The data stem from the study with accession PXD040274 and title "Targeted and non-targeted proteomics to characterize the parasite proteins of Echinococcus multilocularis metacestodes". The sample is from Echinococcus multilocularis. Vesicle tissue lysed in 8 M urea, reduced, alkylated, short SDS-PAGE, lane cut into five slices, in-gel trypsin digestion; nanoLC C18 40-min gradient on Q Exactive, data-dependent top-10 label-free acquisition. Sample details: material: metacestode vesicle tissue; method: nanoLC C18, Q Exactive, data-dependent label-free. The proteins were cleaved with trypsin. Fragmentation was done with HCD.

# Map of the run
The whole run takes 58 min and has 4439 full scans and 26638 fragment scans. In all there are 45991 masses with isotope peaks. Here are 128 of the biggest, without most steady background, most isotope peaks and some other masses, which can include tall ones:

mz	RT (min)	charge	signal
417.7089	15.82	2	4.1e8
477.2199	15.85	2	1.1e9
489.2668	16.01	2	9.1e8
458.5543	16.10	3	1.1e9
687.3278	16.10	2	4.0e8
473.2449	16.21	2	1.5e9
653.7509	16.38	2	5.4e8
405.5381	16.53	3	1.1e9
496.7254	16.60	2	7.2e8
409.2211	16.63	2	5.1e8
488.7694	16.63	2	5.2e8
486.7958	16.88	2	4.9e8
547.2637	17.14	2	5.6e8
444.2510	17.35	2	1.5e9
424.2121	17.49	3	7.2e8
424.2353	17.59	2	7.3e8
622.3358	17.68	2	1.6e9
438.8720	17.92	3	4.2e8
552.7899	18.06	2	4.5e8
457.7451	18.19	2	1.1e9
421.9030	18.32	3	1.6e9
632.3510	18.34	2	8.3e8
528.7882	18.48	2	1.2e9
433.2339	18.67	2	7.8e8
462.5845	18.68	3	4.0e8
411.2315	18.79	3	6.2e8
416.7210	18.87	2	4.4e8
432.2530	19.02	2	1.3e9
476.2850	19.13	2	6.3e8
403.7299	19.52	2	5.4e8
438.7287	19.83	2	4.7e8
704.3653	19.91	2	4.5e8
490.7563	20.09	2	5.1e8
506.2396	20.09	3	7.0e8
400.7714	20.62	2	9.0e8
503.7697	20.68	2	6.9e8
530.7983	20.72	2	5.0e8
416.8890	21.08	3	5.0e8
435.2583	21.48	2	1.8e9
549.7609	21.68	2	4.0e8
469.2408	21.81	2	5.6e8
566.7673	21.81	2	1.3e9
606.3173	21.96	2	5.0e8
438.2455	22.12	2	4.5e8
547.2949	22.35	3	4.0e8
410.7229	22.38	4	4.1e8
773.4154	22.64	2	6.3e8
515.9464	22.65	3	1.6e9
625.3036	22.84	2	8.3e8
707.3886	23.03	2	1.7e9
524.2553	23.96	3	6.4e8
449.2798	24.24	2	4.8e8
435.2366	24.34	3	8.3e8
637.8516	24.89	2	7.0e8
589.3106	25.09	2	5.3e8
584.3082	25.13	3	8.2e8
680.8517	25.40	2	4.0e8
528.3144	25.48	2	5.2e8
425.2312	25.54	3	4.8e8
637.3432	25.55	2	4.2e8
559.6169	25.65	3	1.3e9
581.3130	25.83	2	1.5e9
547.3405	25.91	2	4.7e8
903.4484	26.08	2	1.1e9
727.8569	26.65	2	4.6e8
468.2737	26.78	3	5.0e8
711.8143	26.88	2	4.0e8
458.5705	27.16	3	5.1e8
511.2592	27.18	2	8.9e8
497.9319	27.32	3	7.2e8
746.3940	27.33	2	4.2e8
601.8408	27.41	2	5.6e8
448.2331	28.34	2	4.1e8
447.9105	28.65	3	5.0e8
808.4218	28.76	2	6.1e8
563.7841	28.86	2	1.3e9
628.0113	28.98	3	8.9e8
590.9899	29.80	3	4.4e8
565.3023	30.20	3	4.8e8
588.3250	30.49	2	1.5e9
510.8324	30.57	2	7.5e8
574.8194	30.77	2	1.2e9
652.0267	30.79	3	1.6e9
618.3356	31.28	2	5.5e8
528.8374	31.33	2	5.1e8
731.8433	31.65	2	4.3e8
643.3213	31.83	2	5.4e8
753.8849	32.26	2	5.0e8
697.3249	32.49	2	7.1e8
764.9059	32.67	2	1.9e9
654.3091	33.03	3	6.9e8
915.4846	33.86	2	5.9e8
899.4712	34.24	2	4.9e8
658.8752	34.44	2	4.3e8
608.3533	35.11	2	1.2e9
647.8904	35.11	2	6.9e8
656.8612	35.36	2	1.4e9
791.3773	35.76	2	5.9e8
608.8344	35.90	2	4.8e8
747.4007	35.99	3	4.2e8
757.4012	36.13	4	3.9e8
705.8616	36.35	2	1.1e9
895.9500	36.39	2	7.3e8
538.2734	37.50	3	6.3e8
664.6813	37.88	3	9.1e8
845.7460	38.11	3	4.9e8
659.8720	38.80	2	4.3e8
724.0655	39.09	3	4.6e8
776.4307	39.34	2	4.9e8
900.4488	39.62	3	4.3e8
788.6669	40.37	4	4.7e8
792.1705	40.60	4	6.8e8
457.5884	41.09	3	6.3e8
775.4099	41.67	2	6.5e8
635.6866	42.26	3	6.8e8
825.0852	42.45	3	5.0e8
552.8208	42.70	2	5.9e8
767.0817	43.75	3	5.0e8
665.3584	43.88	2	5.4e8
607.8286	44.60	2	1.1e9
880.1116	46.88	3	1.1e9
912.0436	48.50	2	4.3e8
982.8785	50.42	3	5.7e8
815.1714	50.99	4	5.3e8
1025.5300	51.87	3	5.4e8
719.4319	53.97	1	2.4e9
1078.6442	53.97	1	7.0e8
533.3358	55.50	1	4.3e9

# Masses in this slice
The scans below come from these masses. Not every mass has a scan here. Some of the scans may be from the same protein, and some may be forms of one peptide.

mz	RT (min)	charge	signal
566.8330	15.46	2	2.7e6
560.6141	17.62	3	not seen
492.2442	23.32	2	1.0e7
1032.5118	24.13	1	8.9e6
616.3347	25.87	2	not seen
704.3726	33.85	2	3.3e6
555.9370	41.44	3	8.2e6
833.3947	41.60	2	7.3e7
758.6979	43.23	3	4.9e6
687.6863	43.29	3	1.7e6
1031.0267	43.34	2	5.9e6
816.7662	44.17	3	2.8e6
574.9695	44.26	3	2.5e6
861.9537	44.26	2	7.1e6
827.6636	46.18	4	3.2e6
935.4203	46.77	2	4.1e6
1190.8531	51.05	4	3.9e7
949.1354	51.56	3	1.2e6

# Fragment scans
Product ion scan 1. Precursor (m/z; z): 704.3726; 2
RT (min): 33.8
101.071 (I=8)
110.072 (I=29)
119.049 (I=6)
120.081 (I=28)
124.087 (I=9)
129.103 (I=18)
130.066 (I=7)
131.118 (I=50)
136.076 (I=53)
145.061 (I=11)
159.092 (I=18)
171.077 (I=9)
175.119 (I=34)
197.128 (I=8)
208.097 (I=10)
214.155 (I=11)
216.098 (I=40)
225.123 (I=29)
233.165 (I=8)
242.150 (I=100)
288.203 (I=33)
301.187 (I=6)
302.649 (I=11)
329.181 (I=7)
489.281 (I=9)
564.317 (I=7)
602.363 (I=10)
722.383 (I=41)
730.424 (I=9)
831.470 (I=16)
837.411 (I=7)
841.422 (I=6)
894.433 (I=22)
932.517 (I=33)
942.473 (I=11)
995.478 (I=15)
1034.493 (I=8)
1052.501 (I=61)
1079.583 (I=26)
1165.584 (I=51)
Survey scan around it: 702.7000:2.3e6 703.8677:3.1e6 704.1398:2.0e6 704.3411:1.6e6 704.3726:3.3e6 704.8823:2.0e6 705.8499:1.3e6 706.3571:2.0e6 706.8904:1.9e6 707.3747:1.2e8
Peptide: LQIGTGDSAFELR selected as M+1
Estimated probability: 0.99
Alternative assignments: -
From: Tyrosine protein phosphatase non receptor type (EmuJ_000945550, A0A068YB25)
Peak labels:
101.071 (I=8) immonium Q
110.072 (I=29) unassigned
119.049 (I=6) unassigned
120.081 (I=28) immonium F
124.087 (I=9) unassigned
129.103 (I=18) unassigned
130.066 (I=7) unassigned
131.118 (I=50) unassigned
136.076 (I=53) unassigned
145.061 (I=11) unassigned
159.092 (I=18) unassigned
171.077 (I=9) unassigned
175.119 (I=34) y1
197.128 (I=8) unassigned
208.097 (I=10) unassigned
214.155 (I=11) a2
216.098 (I=40) internal GTG
225.123 (I=29) b2-NH3
233.165 (I=8) unassigned
242.150 (I=100) b2
288.203 (I=33) y2
301.187 (I=6) unassigned
302.649 (I=11) unassigned
329.181 (I=7) internal IGTG
489.281 (I=9) unassigned
564.317 (I=7) y4
602.363 (I=10) unassigned
722.383 (I=41) y6
730.424 (I=9) unassigned
831.470 (I=16) unassigned
837.411 (I=7) y7
841.422 (I=6) unassigned
894.433 (I=22) y8
932.517 (I=33) unassigned
942.473 (I=11) unassigned
995.478 (I=15) y9
1034.493 (I=8) y10-H2O
1052.501 (I=61) y10
1079.583 (I=26) unassigned
1165.584 (I=51) y11

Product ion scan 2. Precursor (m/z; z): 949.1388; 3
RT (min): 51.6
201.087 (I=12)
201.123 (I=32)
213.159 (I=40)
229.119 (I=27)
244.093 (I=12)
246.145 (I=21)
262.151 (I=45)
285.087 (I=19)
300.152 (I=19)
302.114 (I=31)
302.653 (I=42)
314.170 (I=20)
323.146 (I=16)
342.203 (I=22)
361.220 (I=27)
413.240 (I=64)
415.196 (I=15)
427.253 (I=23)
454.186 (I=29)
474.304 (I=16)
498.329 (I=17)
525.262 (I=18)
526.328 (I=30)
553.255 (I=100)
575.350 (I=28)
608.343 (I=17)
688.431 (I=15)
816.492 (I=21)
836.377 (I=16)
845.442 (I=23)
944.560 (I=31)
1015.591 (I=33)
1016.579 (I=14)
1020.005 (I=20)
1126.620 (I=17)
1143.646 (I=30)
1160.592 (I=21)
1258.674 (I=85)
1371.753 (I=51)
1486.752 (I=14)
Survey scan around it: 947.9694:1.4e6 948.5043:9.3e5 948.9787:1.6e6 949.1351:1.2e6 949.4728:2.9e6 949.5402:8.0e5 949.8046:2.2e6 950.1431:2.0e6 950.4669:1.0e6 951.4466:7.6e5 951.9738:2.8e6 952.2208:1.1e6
Peptide: GAGHMVPADKPVPAFTLFSDFLWDLN
Estimated probability: 0.90
Alternative assignments: -
From: Carboxypeptidase (EmuJ_000170200, A0A087VZN2)
Peak labels:
201.087 (I=12) unassigned
201.123 (I=32) unassigned
213.159 (I=40) unassigned
229.119 (I=27) y2-NH3
244.093 (I=12) unassigned
246.145 (I=21) y2
262.151 (I=45) unassigned
285.087 (I=19) unassigned
300.152 (I=19) unassigned
302.114 (I=31) unassigned
302.653 (I=42) unassigned
314.170 (I=20) unassigned
323.146 (I=16) b4
342.203 (I=22) unassigned
361.220 (I=27) unassigned
413.240 (I=64) unassigned
415.196 (I=15) internal LWD
427.253 (I=23) unassigned
454.186 (I=29) b5
474.304 (I=16) unassigned
498.329 (I=17) unassigned
525.262 (I=18) a6
526.328 (I=30) unassigned
553.255 (I=100) b6
575.350 (I=28) unassigned
608.343 (I=17) internal PADKPV
688.431 (I=15) unassigned
816.492 (I=21) unassigned
836.377 (I=16) b9
845.442 (I=23) b17++
944.560 (I=31) unassigned
1015.591 (I=33) unassigned
1016.579 (I=14) unassigned
1020.005 (I=20) b20++
1126.620 (I=17) unassigned
1143.646 (I=30) unassigned
1160.592 (I=21) b12
1258.674 (I=85) unassigned
1371.753 (I=51) unassigned
1486.752 (I=14) unassigned

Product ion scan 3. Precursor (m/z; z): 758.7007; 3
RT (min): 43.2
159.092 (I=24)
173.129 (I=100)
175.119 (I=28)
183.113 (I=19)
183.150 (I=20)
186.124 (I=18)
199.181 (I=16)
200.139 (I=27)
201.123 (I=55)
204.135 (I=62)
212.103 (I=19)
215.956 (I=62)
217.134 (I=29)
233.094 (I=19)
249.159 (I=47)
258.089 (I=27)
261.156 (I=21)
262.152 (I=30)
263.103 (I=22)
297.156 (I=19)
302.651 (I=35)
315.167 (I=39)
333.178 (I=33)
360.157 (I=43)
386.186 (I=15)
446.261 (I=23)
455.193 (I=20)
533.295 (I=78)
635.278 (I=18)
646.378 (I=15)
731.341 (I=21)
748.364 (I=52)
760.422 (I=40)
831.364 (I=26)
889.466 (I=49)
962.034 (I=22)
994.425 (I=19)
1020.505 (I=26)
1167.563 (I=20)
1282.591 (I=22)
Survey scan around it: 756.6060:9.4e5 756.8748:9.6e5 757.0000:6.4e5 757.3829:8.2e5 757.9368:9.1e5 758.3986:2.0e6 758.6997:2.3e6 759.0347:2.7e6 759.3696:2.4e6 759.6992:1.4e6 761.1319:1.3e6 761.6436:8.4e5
Peptide: IYKDNNPFDFMENISLEGK
Estimated probability: 0.99
Alternative assignments: -
From: Ribonucleoside diphosphate reductase subunit (EmuJ_000437000, A0A068Y215)
Peak labels:
159.092 (I=24) unassigned
173.129 (I=100) internal IS-CO
175.119 (I=28) unassigned
183.113 (I=19) internal IS-H2O
183.150 (I=20) unassigned
186.124 (I=18) y2-H2O
199.181 (I=16) unassigned
200.139 (I=27) unassigned
201.123 (I=55) internal IS
204.135 (I=62) y2
212.103 (I=19) internal NP
215.956 (I=62) unassigned
217.134 (I=29) unassigned
233.094 (I=19) unassigned
249.159 (I=47) a2
258.089 (I=27) unassigned
261.156 (I=21) unassigned
262.152 (I=30) unassigned
263.103 (I=22) internal FD
297.156 (I=19) unassigned
302.651 (I=35) unassigned
315.167 (I=39) y3-H2O
333.178 (I=33) y3
360.157 (I=43) internal PFD
386.186 (I=15) unassigned
446.261 (I=23) y4
455.193 (I=20) unassigned
533.295 (I=78) y5
635.278 (I=18) unassigned
646.378 (I=15) y6
731.341 (I=21) b6-NH3
748.364 (I=52) b6
760.422 (I=40) y7
831.364 (I=26) unassigned
889.466 (I=49) y8
962.034 (I=22) unassigned
994.425 (I=19) unassigned
1020.505 (I=26) y9
1167.563 (I=20) y10
1282.591 (I=22) y11

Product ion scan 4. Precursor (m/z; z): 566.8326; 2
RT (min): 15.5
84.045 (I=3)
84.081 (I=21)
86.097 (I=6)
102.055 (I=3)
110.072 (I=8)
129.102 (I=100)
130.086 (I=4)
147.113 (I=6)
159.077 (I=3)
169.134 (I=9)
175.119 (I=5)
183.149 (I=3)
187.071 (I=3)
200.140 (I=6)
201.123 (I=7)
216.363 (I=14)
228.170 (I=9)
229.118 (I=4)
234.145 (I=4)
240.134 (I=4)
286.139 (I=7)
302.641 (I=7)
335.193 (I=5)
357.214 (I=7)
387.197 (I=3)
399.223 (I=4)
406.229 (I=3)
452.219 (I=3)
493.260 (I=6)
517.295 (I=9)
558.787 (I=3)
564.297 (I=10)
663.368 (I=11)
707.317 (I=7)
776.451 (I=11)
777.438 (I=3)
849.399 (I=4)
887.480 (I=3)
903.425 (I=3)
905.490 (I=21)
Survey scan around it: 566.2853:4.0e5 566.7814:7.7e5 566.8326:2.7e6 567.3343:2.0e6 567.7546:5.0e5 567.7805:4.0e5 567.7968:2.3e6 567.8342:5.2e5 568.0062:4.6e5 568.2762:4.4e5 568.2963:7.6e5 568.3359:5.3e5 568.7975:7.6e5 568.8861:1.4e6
Peptide: VKEIVASATSK
Estimated probability: 0.99
Alternative assignments: -
From: Tyrosine protein phosphatase non receptor type (EmuJ_000945550, A0A068YB25)
Peak labels:
84.045 (I=3) immonium E-H2O
84.081 (I=21) immonium K-NH3
86.097 (I=6) immonium L/I
102.055 (I=3) immonium E
110.072 (I=8) unassigned
129.102 (I=100) y1-H2O
130.086 (I=4) y1-NH3
147.113 (I=6) y1
159.077 (I=3) unassigned
169.134 (I=9) unassigned
175.119 (I=5) unassigned
183.149 (I=3) unassigned
187.071 (I=3) unassigned
200.140 (I=6) unassigned
201.123 (I=7) unassigned
216.363 (I=14) unassigned
228.170 (I=9) b2
229.118 (I=4) unassigned
234.145 (I=4) y2
240.134 (I=4) unassigned
286.139 (I=7) unassigned
302.641 (I=7) unassigned
335.193 (I=5) y3
357.214 (I=7) b3
387.197 (I=3) unassigned
399.223 (I=4) unassigned
406.229 (I=3) y4
452.219 (I=3) unassigned
493.260 (I=6) y5
517.295 (I=9) y10++
558.787 (I=3) unassigned
564.297 (I=10) y6
663.368 (I=11) y7
707.317 (I=7) unassigned
776.451 (I=11) y8
777.438 (I=3) unassigned
849.399 (I=4) unassigned
887.480 (I=3) y9-H2O
903.425 (I=3) unassigned
905.490 (I=21) y9

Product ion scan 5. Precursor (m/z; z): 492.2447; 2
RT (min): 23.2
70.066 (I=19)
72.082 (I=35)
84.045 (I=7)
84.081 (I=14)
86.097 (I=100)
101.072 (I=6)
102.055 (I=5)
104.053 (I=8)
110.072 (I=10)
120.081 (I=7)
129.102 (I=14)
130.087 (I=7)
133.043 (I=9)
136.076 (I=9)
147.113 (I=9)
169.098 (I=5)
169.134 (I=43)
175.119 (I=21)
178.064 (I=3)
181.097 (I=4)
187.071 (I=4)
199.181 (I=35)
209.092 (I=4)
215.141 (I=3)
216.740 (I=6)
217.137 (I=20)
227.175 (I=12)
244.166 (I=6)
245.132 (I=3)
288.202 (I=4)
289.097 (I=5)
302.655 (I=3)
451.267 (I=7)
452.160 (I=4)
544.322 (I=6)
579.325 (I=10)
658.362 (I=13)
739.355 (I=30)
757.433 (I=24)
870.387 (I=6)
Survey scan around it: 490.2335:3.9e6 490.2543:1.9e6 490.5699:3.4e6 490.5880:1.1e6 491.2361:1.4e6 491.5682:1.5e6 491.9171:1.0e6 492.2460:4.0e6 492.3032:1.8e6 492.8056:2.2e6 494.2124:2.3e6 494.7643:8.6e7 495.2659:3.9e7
Peptide: LMC[+57.0215]QYIR
Estimated probability: 0.99
Alternative assignments: -
From: Ribonucleoside diphosphate reductase subunit (EmuJ_000437000, A0A068Y215)
Peak labels:
70.066 (I=19) unassigned
72.082 (I=35) unassigned
84.045 (I=7) immonium Q-NH3
84.081 (I=14) unassigned
86.097 (I=100) immonium L/I
101.072 (I=6) immonium Q
102.055 (I=5) unassigned
104.053 (I=8) immonium M
110.072 (I=10) unassigned
120.081 (I=7) unassigned
129.102 (I=14) unassigned
130.087 (I=7) unassigned
133.043 (I=9) immonium C(cam)
136.076 (I=9) immonium Y
147.113 (I=9) unassigned
169.098 (I=5) unassigned
169.134 (I=43) unassigned
175.119 (I=21) y1
178.064 (I=3) unassigned
181.097 (I=4) unassigned
187.071 (I=4) unassigned
199.181 (I=35) unassigned
209.092 (I=4) unassigned
215.141 (I=3) unassigned
216.740 (I=6) unassigned
217.137 (I=20) a2
227.175 (I=12) unassigned
244.166 (I=6) unassigned
245.132 (I=3) b2
288.202 (I=4) y2
289.097 (I=5) internal C[+57.0215]Q
302.655 (I=3) unassigned
451.267 (I=7) y3
452.160 (I=4) internal C[+57.0215]QY
544.322 (I=6) unassigned
579.325 (I=10) y4
658.362 (I=13) unassigned
739.355 (I=30) y5
757.433 (I=24) unassigned
870.387 (I=6) y6

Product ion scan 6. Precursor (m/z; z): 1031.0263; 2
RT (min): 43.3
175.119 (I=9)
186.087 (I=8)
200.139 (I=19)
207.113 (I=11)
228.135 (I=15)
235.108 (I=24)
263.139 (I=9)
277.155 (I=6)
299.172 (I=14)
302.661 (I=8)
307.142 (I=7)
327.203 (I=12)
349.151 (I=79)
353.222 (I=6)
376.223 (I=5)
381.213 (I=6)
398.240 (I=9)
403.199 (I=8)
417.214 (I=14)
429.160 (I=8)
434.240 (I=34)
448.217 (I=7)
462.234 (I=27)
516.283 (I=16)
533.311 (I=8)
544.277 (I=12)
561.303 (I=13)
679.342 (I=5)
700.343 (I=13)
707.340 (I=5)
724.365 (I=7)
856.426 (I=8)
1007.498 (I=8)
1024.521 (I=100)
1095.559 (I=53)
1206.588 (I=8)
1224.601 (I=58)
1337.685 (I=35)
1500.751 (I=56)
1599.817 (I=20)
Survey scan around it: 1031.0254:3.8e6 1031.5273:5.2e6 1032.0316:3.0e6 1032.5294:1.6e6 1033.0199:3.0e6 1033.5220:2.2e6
Peptide: YANIVYIEAPAGVGFSFSR
Estimated probability: 0.99
Alternative assignments: -
From: Carboxypeptidase (EmuJ_000170200, A0A087VZN2)
Peak labels:
175.119 (I=9) y1
186.087 (I=8) internal AN
200.139 (I=19) internal NI-CO
207.113 (I=11) a2
228.135 (I=15) internal NI
235.108 (I=24) b2
263.139 (I=9) internal VY
277.155 (I=6) internal YI
299.172 (I=14) internal ANI
302.661 (I=8) unassigned
307.142 (I=7) unassigned
327.203 (I=12) internal NIV
349.151 (I=79) b3
353.222 (I=6) unassigned
376.223 (I=5) internal IVY
381.213 (I=6) unassigned
398.240 (I=9) internal ANIV
403.199 (I=8) unassigned
417.214 (I=14) unassigned
429.160 (I=8) unassigned
434.240 (I=34) a4
448.217 (I=7) unassigned
462.234 (I=27) b4
516.283 (I=16) unassigned
533.311 (I=8) a5
544.277 (I=12) b5-NH3
561.303 (I=13) b5
679.342 (I=5) unassigned
700.343 (I=13) y6
707.340 (I=5) b6-NH3
724.365 (I=7) b6
856.426 (I=8) y8
1007.498 (I=8) y10-NH3
1024.521 (I=100) y10
1095.559 (I=53) y11
1206.588 (I=8) y12-H2O
1224.601 (I=58) y12
1337.685 (I=35) y13
1500.751 (I=56) y14
1599.817 (I=20) y15

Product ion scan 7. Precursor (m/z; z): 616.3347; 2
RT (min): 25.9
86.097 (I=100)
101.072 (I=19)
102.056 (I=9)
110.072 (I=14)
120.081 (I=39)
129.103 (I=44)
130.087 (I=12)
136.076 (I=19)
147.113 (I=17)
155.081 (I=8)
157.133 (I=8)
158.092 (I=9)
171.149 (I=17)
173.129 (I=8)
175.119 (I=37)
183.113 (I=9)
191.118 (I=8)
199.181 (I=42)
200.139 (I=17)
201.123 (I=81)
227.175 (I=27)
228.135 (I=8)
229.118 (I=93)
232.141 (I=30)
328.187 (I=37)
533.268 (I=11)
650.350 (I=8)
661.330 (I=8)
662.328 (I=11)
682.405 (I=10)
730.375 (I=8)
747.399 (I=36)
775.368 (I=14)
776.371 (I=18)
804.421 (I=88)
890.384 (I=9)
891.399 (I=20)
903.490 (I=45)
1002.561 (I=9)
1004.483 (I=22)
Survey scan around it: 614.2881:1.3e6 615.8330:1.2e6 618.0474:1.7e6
Peptide: DIVVGPTSSSIR selected as M+1
Estimated probability: 0.90
Alternative assignments: -
From: Tyrosine protein phosphatase non receptor type (EmuJ_000945550, A0A068YB25)
Peak labels:
86.097 (I=100) immonium L/I
101.072 (I=19) unassigned
102.056 (I=9) unassigned
110.072 (I=14) unassigned
120.081 (I=39) unassigned
129.103 (I=44) unassigned
130.087 (I=12) unassigned
136.076 (I=19) unassigned
147.113 (I=17) unassigned
155.081 (I=8) internal GP
157.133 (I=8) unassigned
158.092 (I=9) y1-NH3
171.149 (I=17) unassigned
173.129 (I=8) unassigned
175.119 (I=37) y1
183.113 (I=9) unassigned
191.118 (I=8) unassigned
199.181 (I=42) unassigned
200.139 (I=17) unassigned
201.123 (I=81) a2
227.175 (I=27) unassigned
228.135 (I=8) unassigned
229.118 (I=93) b2
232.141 (I=30) unassigned
328.187 (I=37) b3
533.268 (I=11) unassigned
650.350 (I=8) y6
661.330 (I=8) unassigned
662.328 (I=11) unassigned
682.405 (I=10) unassigned
730.375 (I=8) y7-NH3
747.399 (I=36) y7
775.368 (I=14) unassigned
776.371 (I=18) unassigned
804.421 (I=88) y8
890.384 (I=9) unassigned
891.399 (I=20) unassigned
903.490 (I=45) y9
1002.561 (I=9) y10
1004.483 (I=22) unassigned

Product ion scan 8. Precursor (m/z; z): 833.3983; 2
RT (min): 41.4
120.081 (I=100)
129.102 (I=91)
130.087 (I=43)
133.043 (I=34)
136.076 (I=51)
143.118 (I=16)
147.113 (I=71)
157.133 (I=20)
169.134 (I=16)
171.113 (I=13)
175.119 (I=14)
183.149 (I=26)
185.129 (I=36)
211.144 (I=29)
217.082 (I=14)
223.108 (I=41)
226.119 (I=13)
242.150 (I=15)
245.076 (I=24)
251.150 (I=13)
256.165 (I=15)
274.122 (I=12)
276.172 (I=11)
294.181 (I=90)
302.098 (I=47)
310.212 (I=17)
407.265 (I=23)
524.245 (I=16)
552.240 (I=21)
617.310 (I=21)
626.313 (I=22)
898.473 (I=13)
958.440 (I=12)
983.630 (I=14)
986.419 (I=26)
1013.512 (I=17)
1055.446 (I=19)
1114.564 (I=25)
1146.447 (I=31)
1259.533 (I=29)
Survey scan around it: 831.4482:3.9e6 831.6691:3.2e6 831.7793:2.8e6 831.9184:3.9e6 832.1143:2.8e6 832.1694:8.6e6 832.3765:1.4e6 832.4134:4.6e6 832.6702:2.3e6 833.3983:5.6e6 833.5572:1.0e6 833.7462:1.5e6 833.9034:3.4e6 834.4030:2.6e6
Peptide: DEGLHTDFAC[+57.0215]LIFK
Estimated probability: 0.99
Alternative assignments: -
From: Ribonucleoside diphosphate reductase subunit (EmuJ_000437000, A0A068Y215)
Peak labels:
120.081 (I=100) immonium F
129.102 (I=91) y1-H2O
130.087 (I=43) y1-NH3
133.043 (I=34) immonium C(cam)
136.076 (I=51) unassigned
143.118 (I=16) internal GL-CO
147.113 (I=71) y1
157.133 (I=20) unassigned
169.134 (I=16) unassigned
171.113 (I=13) internal GL
175.119 (I=14) unassigned
183.149 (I=26) unassigned
185.129 (I=36) unassigned
211.144 (I=29) unassigned
217.082 (I=14) a2
223.108 (I=41) unassigned
226.119 (I=13) unassigned
242.150 (I=15) unassigned
245.076 (I=24) b2
251.150 (I=13) internal LH
256.165 (I=15) unassigned
274.122 (I=12) internal C[+57.0215]L
276.172 (I=11) y2-H2O
294.181 (I=90) y2
302.098 (I=47) b3
310.212 (I=17) unassigned
407.265 (I=23) y3
524.245 (I=16) a5
552.240 (I=21) b5
617.310 (I=21) y10-H2O++
626.313 (I=22) y10++
898.473 (I=13) unassigned
958.440 (I=12) unassigned
983.630 (I=14) unassigned
986.419 (I=26) b9
1013.512 (I=17) y8
1055.446 (I=19) unassigned
1114.564 (I=25) y9
1146.447 (I=31) b10
1259.533 (I=29) b11

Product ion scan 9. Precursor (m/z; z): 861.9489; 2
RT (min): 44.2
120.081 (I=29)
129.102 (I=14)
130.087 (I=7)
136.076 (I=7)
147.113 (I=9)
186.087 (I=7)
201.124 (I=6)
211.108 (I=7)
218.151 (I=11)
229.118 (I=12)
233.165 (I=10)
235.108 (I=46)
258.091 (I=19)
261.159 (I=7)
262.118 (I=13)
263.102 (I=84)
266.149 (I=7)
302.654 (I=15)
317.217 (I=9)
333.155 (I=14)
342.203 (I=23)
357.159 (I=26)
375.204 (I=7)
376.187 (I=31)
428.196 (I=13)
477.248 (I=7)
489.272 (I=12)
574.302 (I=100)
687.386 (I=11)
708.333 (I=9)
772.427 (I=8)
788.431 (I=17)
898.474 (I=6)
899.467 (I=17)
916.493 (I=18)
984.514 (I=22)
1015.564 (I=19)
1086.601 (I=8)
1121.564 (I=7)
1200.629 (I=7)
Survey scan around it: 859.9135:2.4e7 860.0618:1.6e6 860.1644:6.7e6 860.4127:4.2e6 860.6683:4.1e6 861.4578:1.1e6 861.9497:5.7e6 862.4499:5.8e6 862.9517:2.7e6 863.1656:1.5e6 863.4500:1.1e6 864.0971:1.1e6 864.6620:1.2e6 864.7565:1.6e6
Peptide: DFLFNAVQTLPC[+57.0215]VAK
Estimated probability: 0.99
Alternative assignments: -
From: Ribonucleoside diphosphate reductase subunit (EmuJ_000437000, A0A068Y215)
Peak labels:
120.081 (I=29) immonium F
129.102 (I=14) y1-H2O
130.087 (I=7) y1-NH3
136.076 (I=7) unassigned
147.113 (I=9) y1
186.087 (I=7) internal NA
201.124 (I=6) y2-NH3
211.108 (I=7) unassigned
218.151 (I=11) y2
229.118 (I=12) unassigned
233.165 (I=10) internal FL-CO
235.108 (I=46) a2
258.091 (I=19) internal PC[+57.0215]
261.159 (I=7) internal FL
262.118 (I=13) internal FN
263.102 (I=84) b2
266.149 (I=7) unassigned
302.654 (I=15) unassigned
317.217 (I=9) y3
333.155 (I=14) internal FNA
342.203 (I=23) unassigned
357.159 (I=26) internal PC[+57.0215]V
375.204 (I=7) internal LFN
376.187 (I=31) b3
428.196 (I=13) internal PC[+57.0215]VA
477.248 (I=7) y4
489.272 (I=12) unassigned
574.302 (I=100) y5
687.386 (I=11) y6
708.333 (I=9) b6
772.427 (I=8) unassigned
788.431 (I=17) y7
898.474 (I=6) y8-H2O
899.467 (I=17) y8-NH3
916.493 (I=18) y8
984.514 (I=22) unassigned
1015.564 (I=19) y9
1086.601 (I=8) y10
1121.564 (I=7) unassigned
1200.629 (I=7) y11

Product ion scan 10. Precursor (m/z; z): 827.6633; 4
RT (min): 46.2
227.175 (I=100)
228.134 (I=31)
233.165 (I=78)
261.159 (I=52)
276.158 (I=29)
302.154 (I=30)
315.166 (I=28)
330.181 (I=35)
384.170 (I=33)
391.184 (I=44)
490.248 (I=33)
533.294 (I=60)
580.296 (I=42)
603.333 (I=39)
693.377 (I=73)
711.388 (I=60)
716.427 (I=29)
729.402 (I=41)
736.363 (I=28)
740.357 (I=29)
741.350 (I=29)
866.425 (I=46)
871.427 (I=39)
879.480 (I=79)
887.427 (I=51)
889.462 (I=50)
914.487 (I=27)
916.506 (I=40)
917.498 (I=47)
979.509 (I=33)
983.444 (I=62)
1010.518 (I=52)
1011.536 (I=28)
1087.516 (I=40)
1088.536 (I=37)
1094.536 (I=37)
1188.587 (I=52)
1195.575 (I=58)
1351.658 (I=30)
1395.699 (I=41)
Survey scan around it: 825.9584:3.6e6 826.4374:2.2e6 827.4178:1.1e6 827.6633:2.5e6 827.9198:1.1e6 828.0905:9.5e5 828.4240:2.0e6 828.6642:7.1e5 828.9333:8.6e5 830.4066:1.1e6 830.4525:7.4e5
Peptide: LLTELGYDKIYKDNNPFDFMENISLEGK selected as M+1
Estimated probability: 0.55
Alternative assignments: something else, probability 0.45
From: Ribonucleoside diphosphate reductase subunit (EmuJ_000437000, A0A068Y215), if the peptide is right
Peak labels:
227.175 (I=100) b2
228.134 (I=31) unassigned
233.165 (I=78) unassigned
261.159 (I=52) unassigned
276.158 (I=29) unassigned
302.154 (I=30) unassigned
315.166 (I=28) y3-H2O
330.181 (I=35) unassigned
384.170 (I=33) unassigned
391.184 (I=44) unassigned
490.248 (I=33) unassigned
533.294 (I=60) y5
580.296 (I=42) unassigned
603.333 (I=39) unassigned
693.377 (I=73) unassigned
711.388 (I=60) unassigned
716.427 (I=29) unassigned
729.402 (I=41) unassigned
736.363 (I=28) unassigned
740.357 (I=29) unassigned
741.350 (I=29) unassigned
866.425 (I=46) unassigned
871.427 (I=39) unassigned
879.480 (I=79) unassigned
887.427 (I=51) unassigned
889.462 (I=50) y8
914.487 (I=27) unassigned
916.506 (I=40) unassigned
917.498 (I=47) unassigned
979.509 (I=33) unassigned
983.444 (I=62) unassigned
1010.518 (I=52) unassigned
1011.536 (I=28) unassigned
1087.516 (I=40) unassigned
1088.536 (I=37) unassigned
1094.536 (I=37) unassigned
1188.587 (I=52) unassigned
1195.575 (I=58) unassigned
1351.658 (I=30) unassigned
1395.699 (I=41) unassigned

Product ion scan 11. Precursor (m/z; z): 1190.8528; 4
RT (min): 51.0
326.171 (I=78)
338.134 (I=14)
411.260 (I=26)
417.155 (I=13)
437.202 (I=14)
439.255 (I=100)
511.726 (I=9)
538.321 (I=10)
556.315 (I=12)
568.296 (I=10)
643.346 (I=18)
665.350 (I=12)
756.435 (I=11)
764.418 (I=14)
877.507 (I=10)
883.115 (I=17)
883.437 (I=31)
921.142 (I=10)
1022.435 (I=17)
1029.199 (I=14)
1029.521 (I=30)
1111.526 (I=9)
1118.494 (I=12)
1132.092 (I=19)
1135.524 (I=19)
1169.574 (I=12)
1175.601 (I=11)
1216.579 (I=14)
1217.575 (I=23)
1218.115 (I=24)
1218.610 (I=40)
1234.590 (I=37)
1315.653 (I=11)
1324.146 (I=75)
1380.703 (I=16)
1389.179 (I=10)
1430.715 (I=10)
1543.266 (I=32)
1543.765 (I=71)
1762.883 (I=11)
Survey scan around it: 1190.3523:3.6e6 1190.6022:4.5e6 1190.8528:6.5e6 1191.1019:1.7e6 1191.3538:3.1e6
Peptide: unassigned

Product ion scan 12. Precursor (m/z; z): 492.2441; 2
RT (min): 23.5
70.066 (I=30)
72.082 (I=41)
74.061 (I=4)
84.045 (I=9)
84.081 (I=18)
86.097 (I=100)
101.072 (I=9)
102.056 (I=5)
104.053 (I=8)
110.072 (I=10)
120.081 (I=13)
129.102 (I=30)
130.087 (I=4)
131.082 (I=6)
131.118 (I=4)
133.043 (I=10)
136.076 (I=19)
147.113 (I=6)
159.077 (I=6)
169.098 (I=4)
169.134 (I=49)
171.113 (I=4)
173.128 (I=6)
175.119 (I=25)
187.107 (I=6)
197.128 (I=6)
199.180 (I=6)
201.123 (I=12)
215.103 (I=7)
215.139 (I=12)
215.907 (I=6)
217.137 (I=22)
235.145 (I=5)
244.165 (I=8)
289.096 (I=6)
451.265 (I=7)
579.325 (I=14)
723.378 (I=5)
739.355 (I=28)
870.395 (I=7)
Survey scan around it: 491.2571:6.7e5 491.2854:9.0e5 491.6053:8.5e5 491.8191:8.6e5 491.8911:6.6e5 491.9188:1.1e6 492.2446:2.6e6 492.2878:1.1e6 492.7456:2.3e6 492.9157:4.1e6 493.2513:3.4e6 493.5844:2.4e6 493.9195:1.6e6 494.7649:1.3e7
Same precursor as scan 5 and at about the same time. Shared peaks include scan 5's y1, y3, y4, y5 and y6.
Peptide: LMC[+57.0215]QYIR
Estimated probability: 0.99
Alternative assignments: -
From: Ribonucleoside diphosphate reductase subunit (EmuJ_000437000, A0A068Y215)
Peak labels:
70.066 (I=30) unassigned
72.082 (I=41) unassigned
74.061 (I=4) unassigned
84.045 (I=9) immonium Q-NH3
84.081 (I=18) unassigned
86.097 (I=100) immonium L/I
101.072 (I=9) immonium Q
102.056 (I=5) unassigned
104.053 (I=8) immonium M
110.072 (I=10) unassigned
120.081 (I=13) unassigned
129.102 (I=30) unassigned
130.087 (I=4) unassigned
131.082 (I=6) unassigned
131.118 (I=4) unassigned
133.043 (I=10) immonium C(cam)
136.076 (I=19) immonium Y
147.113 (I=6) unassigned
159.077 (I=6) unassigned
169.098 (I=4) unassigned
169.134 (I=49) unassigned
171.113 (I=4) unassigned
173.128 (I=6) unassigned
175.119 (I=25) y1
187.107 (I=6) unassigned
197.128 (I=6) unassigned
199.180 (I=6) unassigned
201.123 (I=12) unassigned
215.103 (I=7) unassigned
215.139 (I=12) unassigned
215.907 (I=6) unassigned
217.137 (I=22) a2
235.145 (I=5) unassigned
244.165 (I=8) unassigned
289.096 (I=6) unassigned
451.265 (I=7) y3
579.325 (I=14) y4
723.378 (I=5) unassigned
739.355 (I=28) y5
870.395 (I=7) y6

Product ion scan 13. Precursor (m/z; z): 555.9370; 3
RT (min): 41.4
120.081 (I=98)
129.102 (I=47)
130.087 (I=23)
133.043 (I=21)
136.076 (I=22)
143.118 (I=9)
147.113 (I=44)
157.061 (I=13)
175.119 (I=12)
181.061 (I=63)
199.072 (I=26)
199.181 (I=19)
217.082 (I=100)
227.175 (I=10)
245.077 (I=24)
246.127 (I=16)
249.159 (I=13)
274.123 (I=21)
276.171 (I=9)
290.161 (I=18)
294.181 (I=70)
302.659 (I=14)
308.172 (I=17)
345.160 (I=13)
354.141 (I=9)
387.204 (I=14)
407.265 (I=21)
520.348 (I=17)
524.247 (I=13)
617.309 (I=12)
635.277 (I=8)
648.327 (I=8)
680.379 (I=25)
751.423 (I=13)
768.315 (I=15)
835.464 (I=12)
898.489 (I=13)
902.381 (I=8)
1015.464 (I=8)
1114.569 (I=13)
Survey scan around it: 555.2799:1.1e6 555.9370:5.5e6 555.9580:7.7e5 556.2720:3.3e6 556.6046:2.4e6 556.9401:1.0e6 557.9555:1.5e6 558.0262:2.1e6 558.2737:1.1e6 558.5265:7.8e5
Same neutral mass as scan 8, in a different charge state and at about the same time. The peaks in common include scan 8's b2, y1, y2, y3 and y9.
Peptide: DEGLHTDFAC[+57.0215]LIFK
Estimated probability: 0.99
Alternative assignments: -
From: Ribonucleoside diphosphate reductase subunit (EmuJ_000437000, A0A068Y215)
Peak labels:
120.081 (I=98) immonium F
129.102 (I=47) y1-H2O
130.087 (I=23) y1-NH3
133.043 (I=21) immonium C(cam)
136.076 (I=22) unassigned
143.118 (I=9) unassigned
147.113 (I=44) y1
157.061 (I=13) unassigned
175.119 (I=12) unassigned
181.061 (I=63) unassigned
199.072 (I=26) unassigned
199.181 (I=19) internal LI-CO
217.082 (I=100) a2
227.175 (I=10) internal LI
245.077 (I=24) b2
246.127 (I=16) internal C[+57.0215]L-CO
249.159 (I=13) unassigned
274.123 (I=21) internal C[+57.0215]L
276.171 (I=9) y2-H2O
290.161 (I=18) unassigned
294.181 (I=70) y2
302.659 (I=14) unassigned
308.172 (I=17) internal GLH
345.160 (I=13) internal AC[+57.0215]L
354.141 (I=9) internal HTD
387.204 (I=14) internal C[+57.0215]LI
407.265 (I=21) y3
520.348 (I=17) y4
524.247 (I=13) unassigned
617.309 (I=12) y10-H2O++
635.277 (I=8) b6-H2O
648.327 (I=8) unassigned
680.379 (I=25) y5
751.423 (I=13) y6
768.315 (I=15) b7
835.464 (I=12) unassigned
898.489 (I=13) y7
902.381 (I=8) unassigned
1015.464 (I=8) unassigned
1114.569 (I=13) y9

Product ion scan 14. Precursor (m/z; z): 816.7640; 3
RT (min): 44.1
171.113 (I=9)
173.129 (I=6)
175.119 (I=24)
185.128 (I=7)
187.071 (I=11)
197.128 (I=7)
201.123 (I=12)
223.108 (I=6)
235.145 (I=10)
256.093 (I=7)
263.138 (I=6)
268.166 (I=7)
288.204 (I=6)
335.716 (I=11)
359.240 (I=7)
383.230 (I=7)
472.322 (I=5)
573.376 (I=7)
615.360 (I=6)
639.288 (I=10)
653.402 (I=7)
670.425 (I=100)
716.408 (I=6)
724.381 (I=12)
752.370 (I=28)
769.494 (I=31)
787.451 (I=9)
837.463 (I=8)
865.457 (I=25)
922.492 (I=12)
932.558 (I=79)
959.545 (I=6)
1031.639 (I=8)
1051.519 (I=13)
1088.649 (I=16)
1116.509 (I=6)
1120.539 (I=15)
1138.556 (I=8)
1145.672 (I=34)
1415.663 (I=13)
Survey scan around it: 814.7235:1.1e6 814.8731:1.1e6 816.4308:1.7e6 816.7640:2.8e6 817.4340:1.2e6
Peptide: GRDFYIIGESYGGVYVPTLALR selected as M+2
Estimated probability: 0.99
Alternative assignments: -
From: Carboxypeptidase (EmuJ_000170200, A0A087VZN2)
Peak labels:
171.113 (I=9) internal IG
173.129 (I=6) unassigned
175.119 (I=24) y1
185.128 (I=7) internal LA
187.071 (I=11) internal GE
197.128 (I=7) internal VP
201.123 (I=12) unassigned
223.108 (I=6) unassigned
235.145 (I=10) internal VY-CO
256.093 (I=7) unassigned
263.138 (I=6) internal VY
268.166 (I=7) unassigned
288.204 (I=6) y2
335.716 (I=11) y6++
359.240 (I=7) y3
383.230 (I=7) internal PTLA
472.322 (I=5) y4
573.376 (I=7) y5
615.360 (I=6) unassigned
639.288 (I=10) b5
653.402 (I=7) y6-NH3
670.425 (I=100) y6
716.408 (I=6) unassigned
724.381 (I=12) a6
752.370 (I=28) b6
769.494 (I=31) y7
787.451 (I=9) unassigned
837.463 (I=8) a7
865.457 (I=25) b7
922.492 (I=12) unassigned
932.558 (I=79) y8
959.545 (I=6) unassigned
1031.639 (I=8) unassigned
1051.519 (I=13) b9
1088.649 (I=16) y10
1116.509 (I=6) unassigned
1120.539 (I=15) b10-H2O
1138.556 (I=8) b10
1145.672 (I=34) y11
1415.663 (I=13) b13

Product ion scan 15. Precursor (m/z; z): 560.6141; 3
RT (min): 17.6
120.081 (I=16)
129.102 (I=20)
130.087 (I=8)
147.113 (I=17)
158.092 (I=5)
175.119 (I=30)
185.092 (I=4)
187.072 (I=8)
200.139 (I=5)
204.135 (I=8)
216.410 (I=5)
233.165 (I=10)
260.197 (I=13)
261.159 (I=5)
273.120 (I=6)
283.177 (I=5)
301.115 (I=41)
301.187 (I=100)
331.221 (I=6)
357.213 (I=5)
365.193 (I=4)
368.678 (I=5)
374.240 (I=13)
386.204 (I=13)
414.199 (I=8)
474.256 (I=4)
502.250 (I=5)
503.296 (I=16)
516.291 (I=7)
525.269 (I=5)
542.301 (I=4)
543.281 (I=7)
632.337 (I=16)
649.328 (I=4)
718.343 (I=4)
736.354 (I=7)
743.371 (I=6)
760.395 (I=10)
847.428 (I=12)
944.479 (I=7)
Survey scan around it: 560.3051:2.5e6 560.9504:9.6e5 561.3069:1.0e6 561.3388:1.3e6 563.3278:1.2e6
Peptide: LNHHFSPSQESQIR
Estimated probability: 0.99
Alternative assignments: -
From: Golgi resident protein gcp60 (EmuJ_000452800, A0A068XYH4)
Peak labels:
120.081 (I=16) immonium F
129.102 (I=20) unassigned
130.087 (I=8) unassigned
147.113 (I=17) unassigned
158.092 (I=5) y1-NH3
175.119 (I=30) y1
185.092 (I=4) unassigned
187.072 (I=8) unassigned
200.139 (I=5) a2
204.135 (I=8) unassigned
216.410 (I=5) unassigned
233.165 (I=10) unassigned
260.197 (I=13) unassigned
261.159 (I=5) unassigned
273.120 (I=6) unassigned
283.177 (I=5) unassigned
301.115 (I=41) unassigned
301.187 (I=100) unassigned
331.221 (I=6) unassigned
357.213 (I=5) unassigned
365.193 (I=4) b3
368.678 (I=5) b6++
374.240 (I=13) unassigned
386.204 (I=13) unassigned
414.199 (I=8) unassigned
474.256 (I=4) a4
502.250 (I=5) b4
503.296 (I=16) y4
516.291 (I=7) unassigned
525.269 (I=5) unassigned
542.301 (I=4) unassigned
543.281 (I=7) unassigned
632.337 (I=16) y5
649.328 (I=4) b5
718.343 (I=4) b6-H2O
736.354 (I=7) b6
743.371 (I=6) y6-NH3
760.395 (I=10) y6
847.428 (I=12) y7
944.479 (I=7) y8

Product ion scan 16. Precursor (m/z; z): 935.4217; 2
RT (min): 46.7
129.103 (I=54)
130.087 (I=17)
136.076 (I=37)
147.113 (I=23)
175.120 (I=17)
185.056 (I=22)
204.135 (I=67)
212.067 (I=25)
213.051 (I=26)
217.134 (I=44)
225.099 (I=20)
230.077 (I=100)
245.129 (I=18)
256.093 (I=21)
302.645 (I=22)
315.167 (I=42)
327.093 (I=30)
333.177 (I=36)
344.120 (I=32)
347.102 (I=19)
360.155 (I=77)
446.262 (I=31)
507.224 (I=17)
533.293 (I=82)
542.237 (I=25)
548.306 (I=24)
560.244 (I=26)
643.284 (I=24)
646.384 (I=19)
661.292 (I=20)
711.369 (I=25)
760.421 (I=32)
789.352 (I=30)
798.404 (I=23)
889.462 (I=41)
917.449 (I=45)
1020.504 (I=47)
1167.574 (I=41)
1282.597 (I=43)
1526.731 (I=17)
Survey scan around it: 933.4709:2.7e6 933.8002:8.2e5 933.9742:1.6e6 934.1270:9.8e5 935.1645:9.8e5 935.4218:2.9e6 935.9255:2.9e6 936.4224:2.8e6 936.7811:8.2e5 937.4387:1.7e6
Compared with scan 3, the neutral mass is about 404.25 Da lighter. Shared peaks include that scan's y4, y5, y6, y7, y8, y9, y10 and y11. Shifted by that mass: that scan's b6 to 344.120 (b3 here).
Peptide: DNNPFDFMENISLEGK
Estimated probability: 0.99
Alternative assignments: -
From: Ribonucleoside diphosphate reductase subunit (EmuJ_000437000, A0A068Y215)
Peak labels:
129.103 (I=54) y1-H2O
130.087 (I=17) y1-NH3
136.076 (I=37) unassigned
147.113 (I=23) y1
175.120 (I=17) unassigned
185.056 (I=22) unassigned
204.135 (I=67) y2
212.067 (I=25) b2-H2O
213.051 (I=26) b2-NH3
217.134 (I=44) internal PF-CO
225.099 (I=20) unassigned
230.077 (I=100) b2
245.129 (I=18) internal PF
256.093 (I=21) unassigned
302.645 (I=22) unassigned
315.167 (I=42) y3-H2O
327.093 (I=30) b3-NH3
333.177 (I=36) y3
344.120 (I=32) b3
347.102 (I=19) unassigned
360.155 (I=77) internal PFD
446.262 (I=31) y4
507.224 (I=17) internal PFDF
533.293 (I=82) y5
542.237 (I=25) unassigned
548.306 (I=24) unassigned
560.244 (I=26) unassigned
643.284 (I=24) unassigned
646.384 (I=19) y6
661.292 (I=20) unassigned
711.369 (I=25) unassigned
760.421 (I=32) y7
789.352 (I=30) unassigned
798.404 (I=23) unassigned
889.462 (I=41) y8
917.449 (I=45) unassigned
1020.504 (I=47) y9
1167.574 (I=41) y10
1282.597 (I=43) y11
1526.731 (I=17) y13

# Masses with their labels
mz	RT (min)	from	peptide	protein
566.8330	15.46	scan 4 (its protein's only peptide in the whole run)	VKEIVASATSK	Tyrosine protein phosphatase non receptor type (A0A068YB25) (rests on one peptide)
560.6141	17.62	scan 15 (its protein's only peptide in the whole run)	LNHHFSPSQESQIR	Golgi resident protein gcp60 (A0A068XYH4) (rests on one peptide)
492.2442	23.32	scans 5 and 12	LMC[+57.0215]QYIR	Ribonucleoside diphosphate reductase subunit (A0A068Y215)
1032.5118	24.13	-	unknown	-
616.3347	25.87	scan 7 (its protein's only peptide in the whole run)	DIVVGPTSSSIR selected as M+1	Tyrosine protein phosphatase non receptor type (A0A068YB25) (rests on one peptide)
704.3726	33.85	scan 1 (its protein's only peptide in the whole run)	LQIGTGDSAFELR selected as M+1	Tyrosine protein phosphatase non receptor type (A0A068YB25) (rests on one peptide)
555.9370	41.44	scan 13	DEGLHTDFAC[+57.0215]LIFK	Ribonucleoside diphosphate reductase subunit (A0A068Y215)
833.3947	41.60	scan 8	DEGLHTDFAC[+57.0215]LIFK	Ribonucleoside diphosphate reductase subunit (A0A068Y215)
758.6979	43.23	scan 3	IYKDNNPFDFMENISLEGK	Ribonucleoside diphosphate reductase subunit (A0A068Y215)
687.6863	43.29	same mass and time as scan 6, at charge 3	YANIVYIEAPAGVGFSFSR	Carboxypeptidase (A0A087VZN2)
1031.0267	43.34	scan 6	YANIVYIEAPAGVGFSFSR	Carboxypeptidase (A0A087VZN2)
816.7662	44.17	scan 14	GRDFYIIGESYGGVYVPTLALR selected as M+2	Carboxypeptidase (A0A087VZN2)
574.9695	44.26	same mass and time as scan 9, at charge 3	DFLFNAVQTLPC[+57.0215]VAK	Ribonucleoside diphosphate reductase subunit (A0A068Y215)
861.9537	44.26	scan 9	DFLFNAVQTLPC[+57.0215]VAK	Ribonucleoside diphosphate reductase subunit (A0A068Y215)
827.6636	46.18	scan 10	LLTELGYDKIYKDNNPFDFMENISLEGK selected as M+1 (uncertain)	Ribonucleoside diphosphate reductase subunit (A0A068Y215), if the peptide is right
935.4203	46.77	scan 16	DNNPFDFMENISLEGK	Ribonucleoside diphosphate reductase subunit (A0A068Y215)
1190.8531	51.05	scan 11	unknown	-
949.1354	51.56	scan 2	GAGHMVPADKPVPAFTLFSDFLWDLN	Carboxypeptidase (A0A087VZN2)

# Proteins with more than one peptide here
- Scans 1, 4 and 7: 3 peptides of Tyrosine protein phosphatase non receptor type (EmuJ_000945550, A0A068YB25). These scans cover residues 1390-1400, 1535-1547 and 1707-1718 of its 1882 residues.
- Scans 2, 6 and 14: 3 peptides of Carboxypeptidase (EmuJ_000170200, A0A087VZN2). These scans cover residues 111-129, 160-181 and 491-516 of its 516 residues.
- Scans 3, 5, 8, 9, 12, 13 and 16: 5 peptides of Ribonucleoside diphosphate reductase subunit (EmuJ_000437000, A0A068Y215). These scans cover residues 133-147, 207-220, 261-267 and 282-300 of its 334 residues. Scan 10 may belong here too.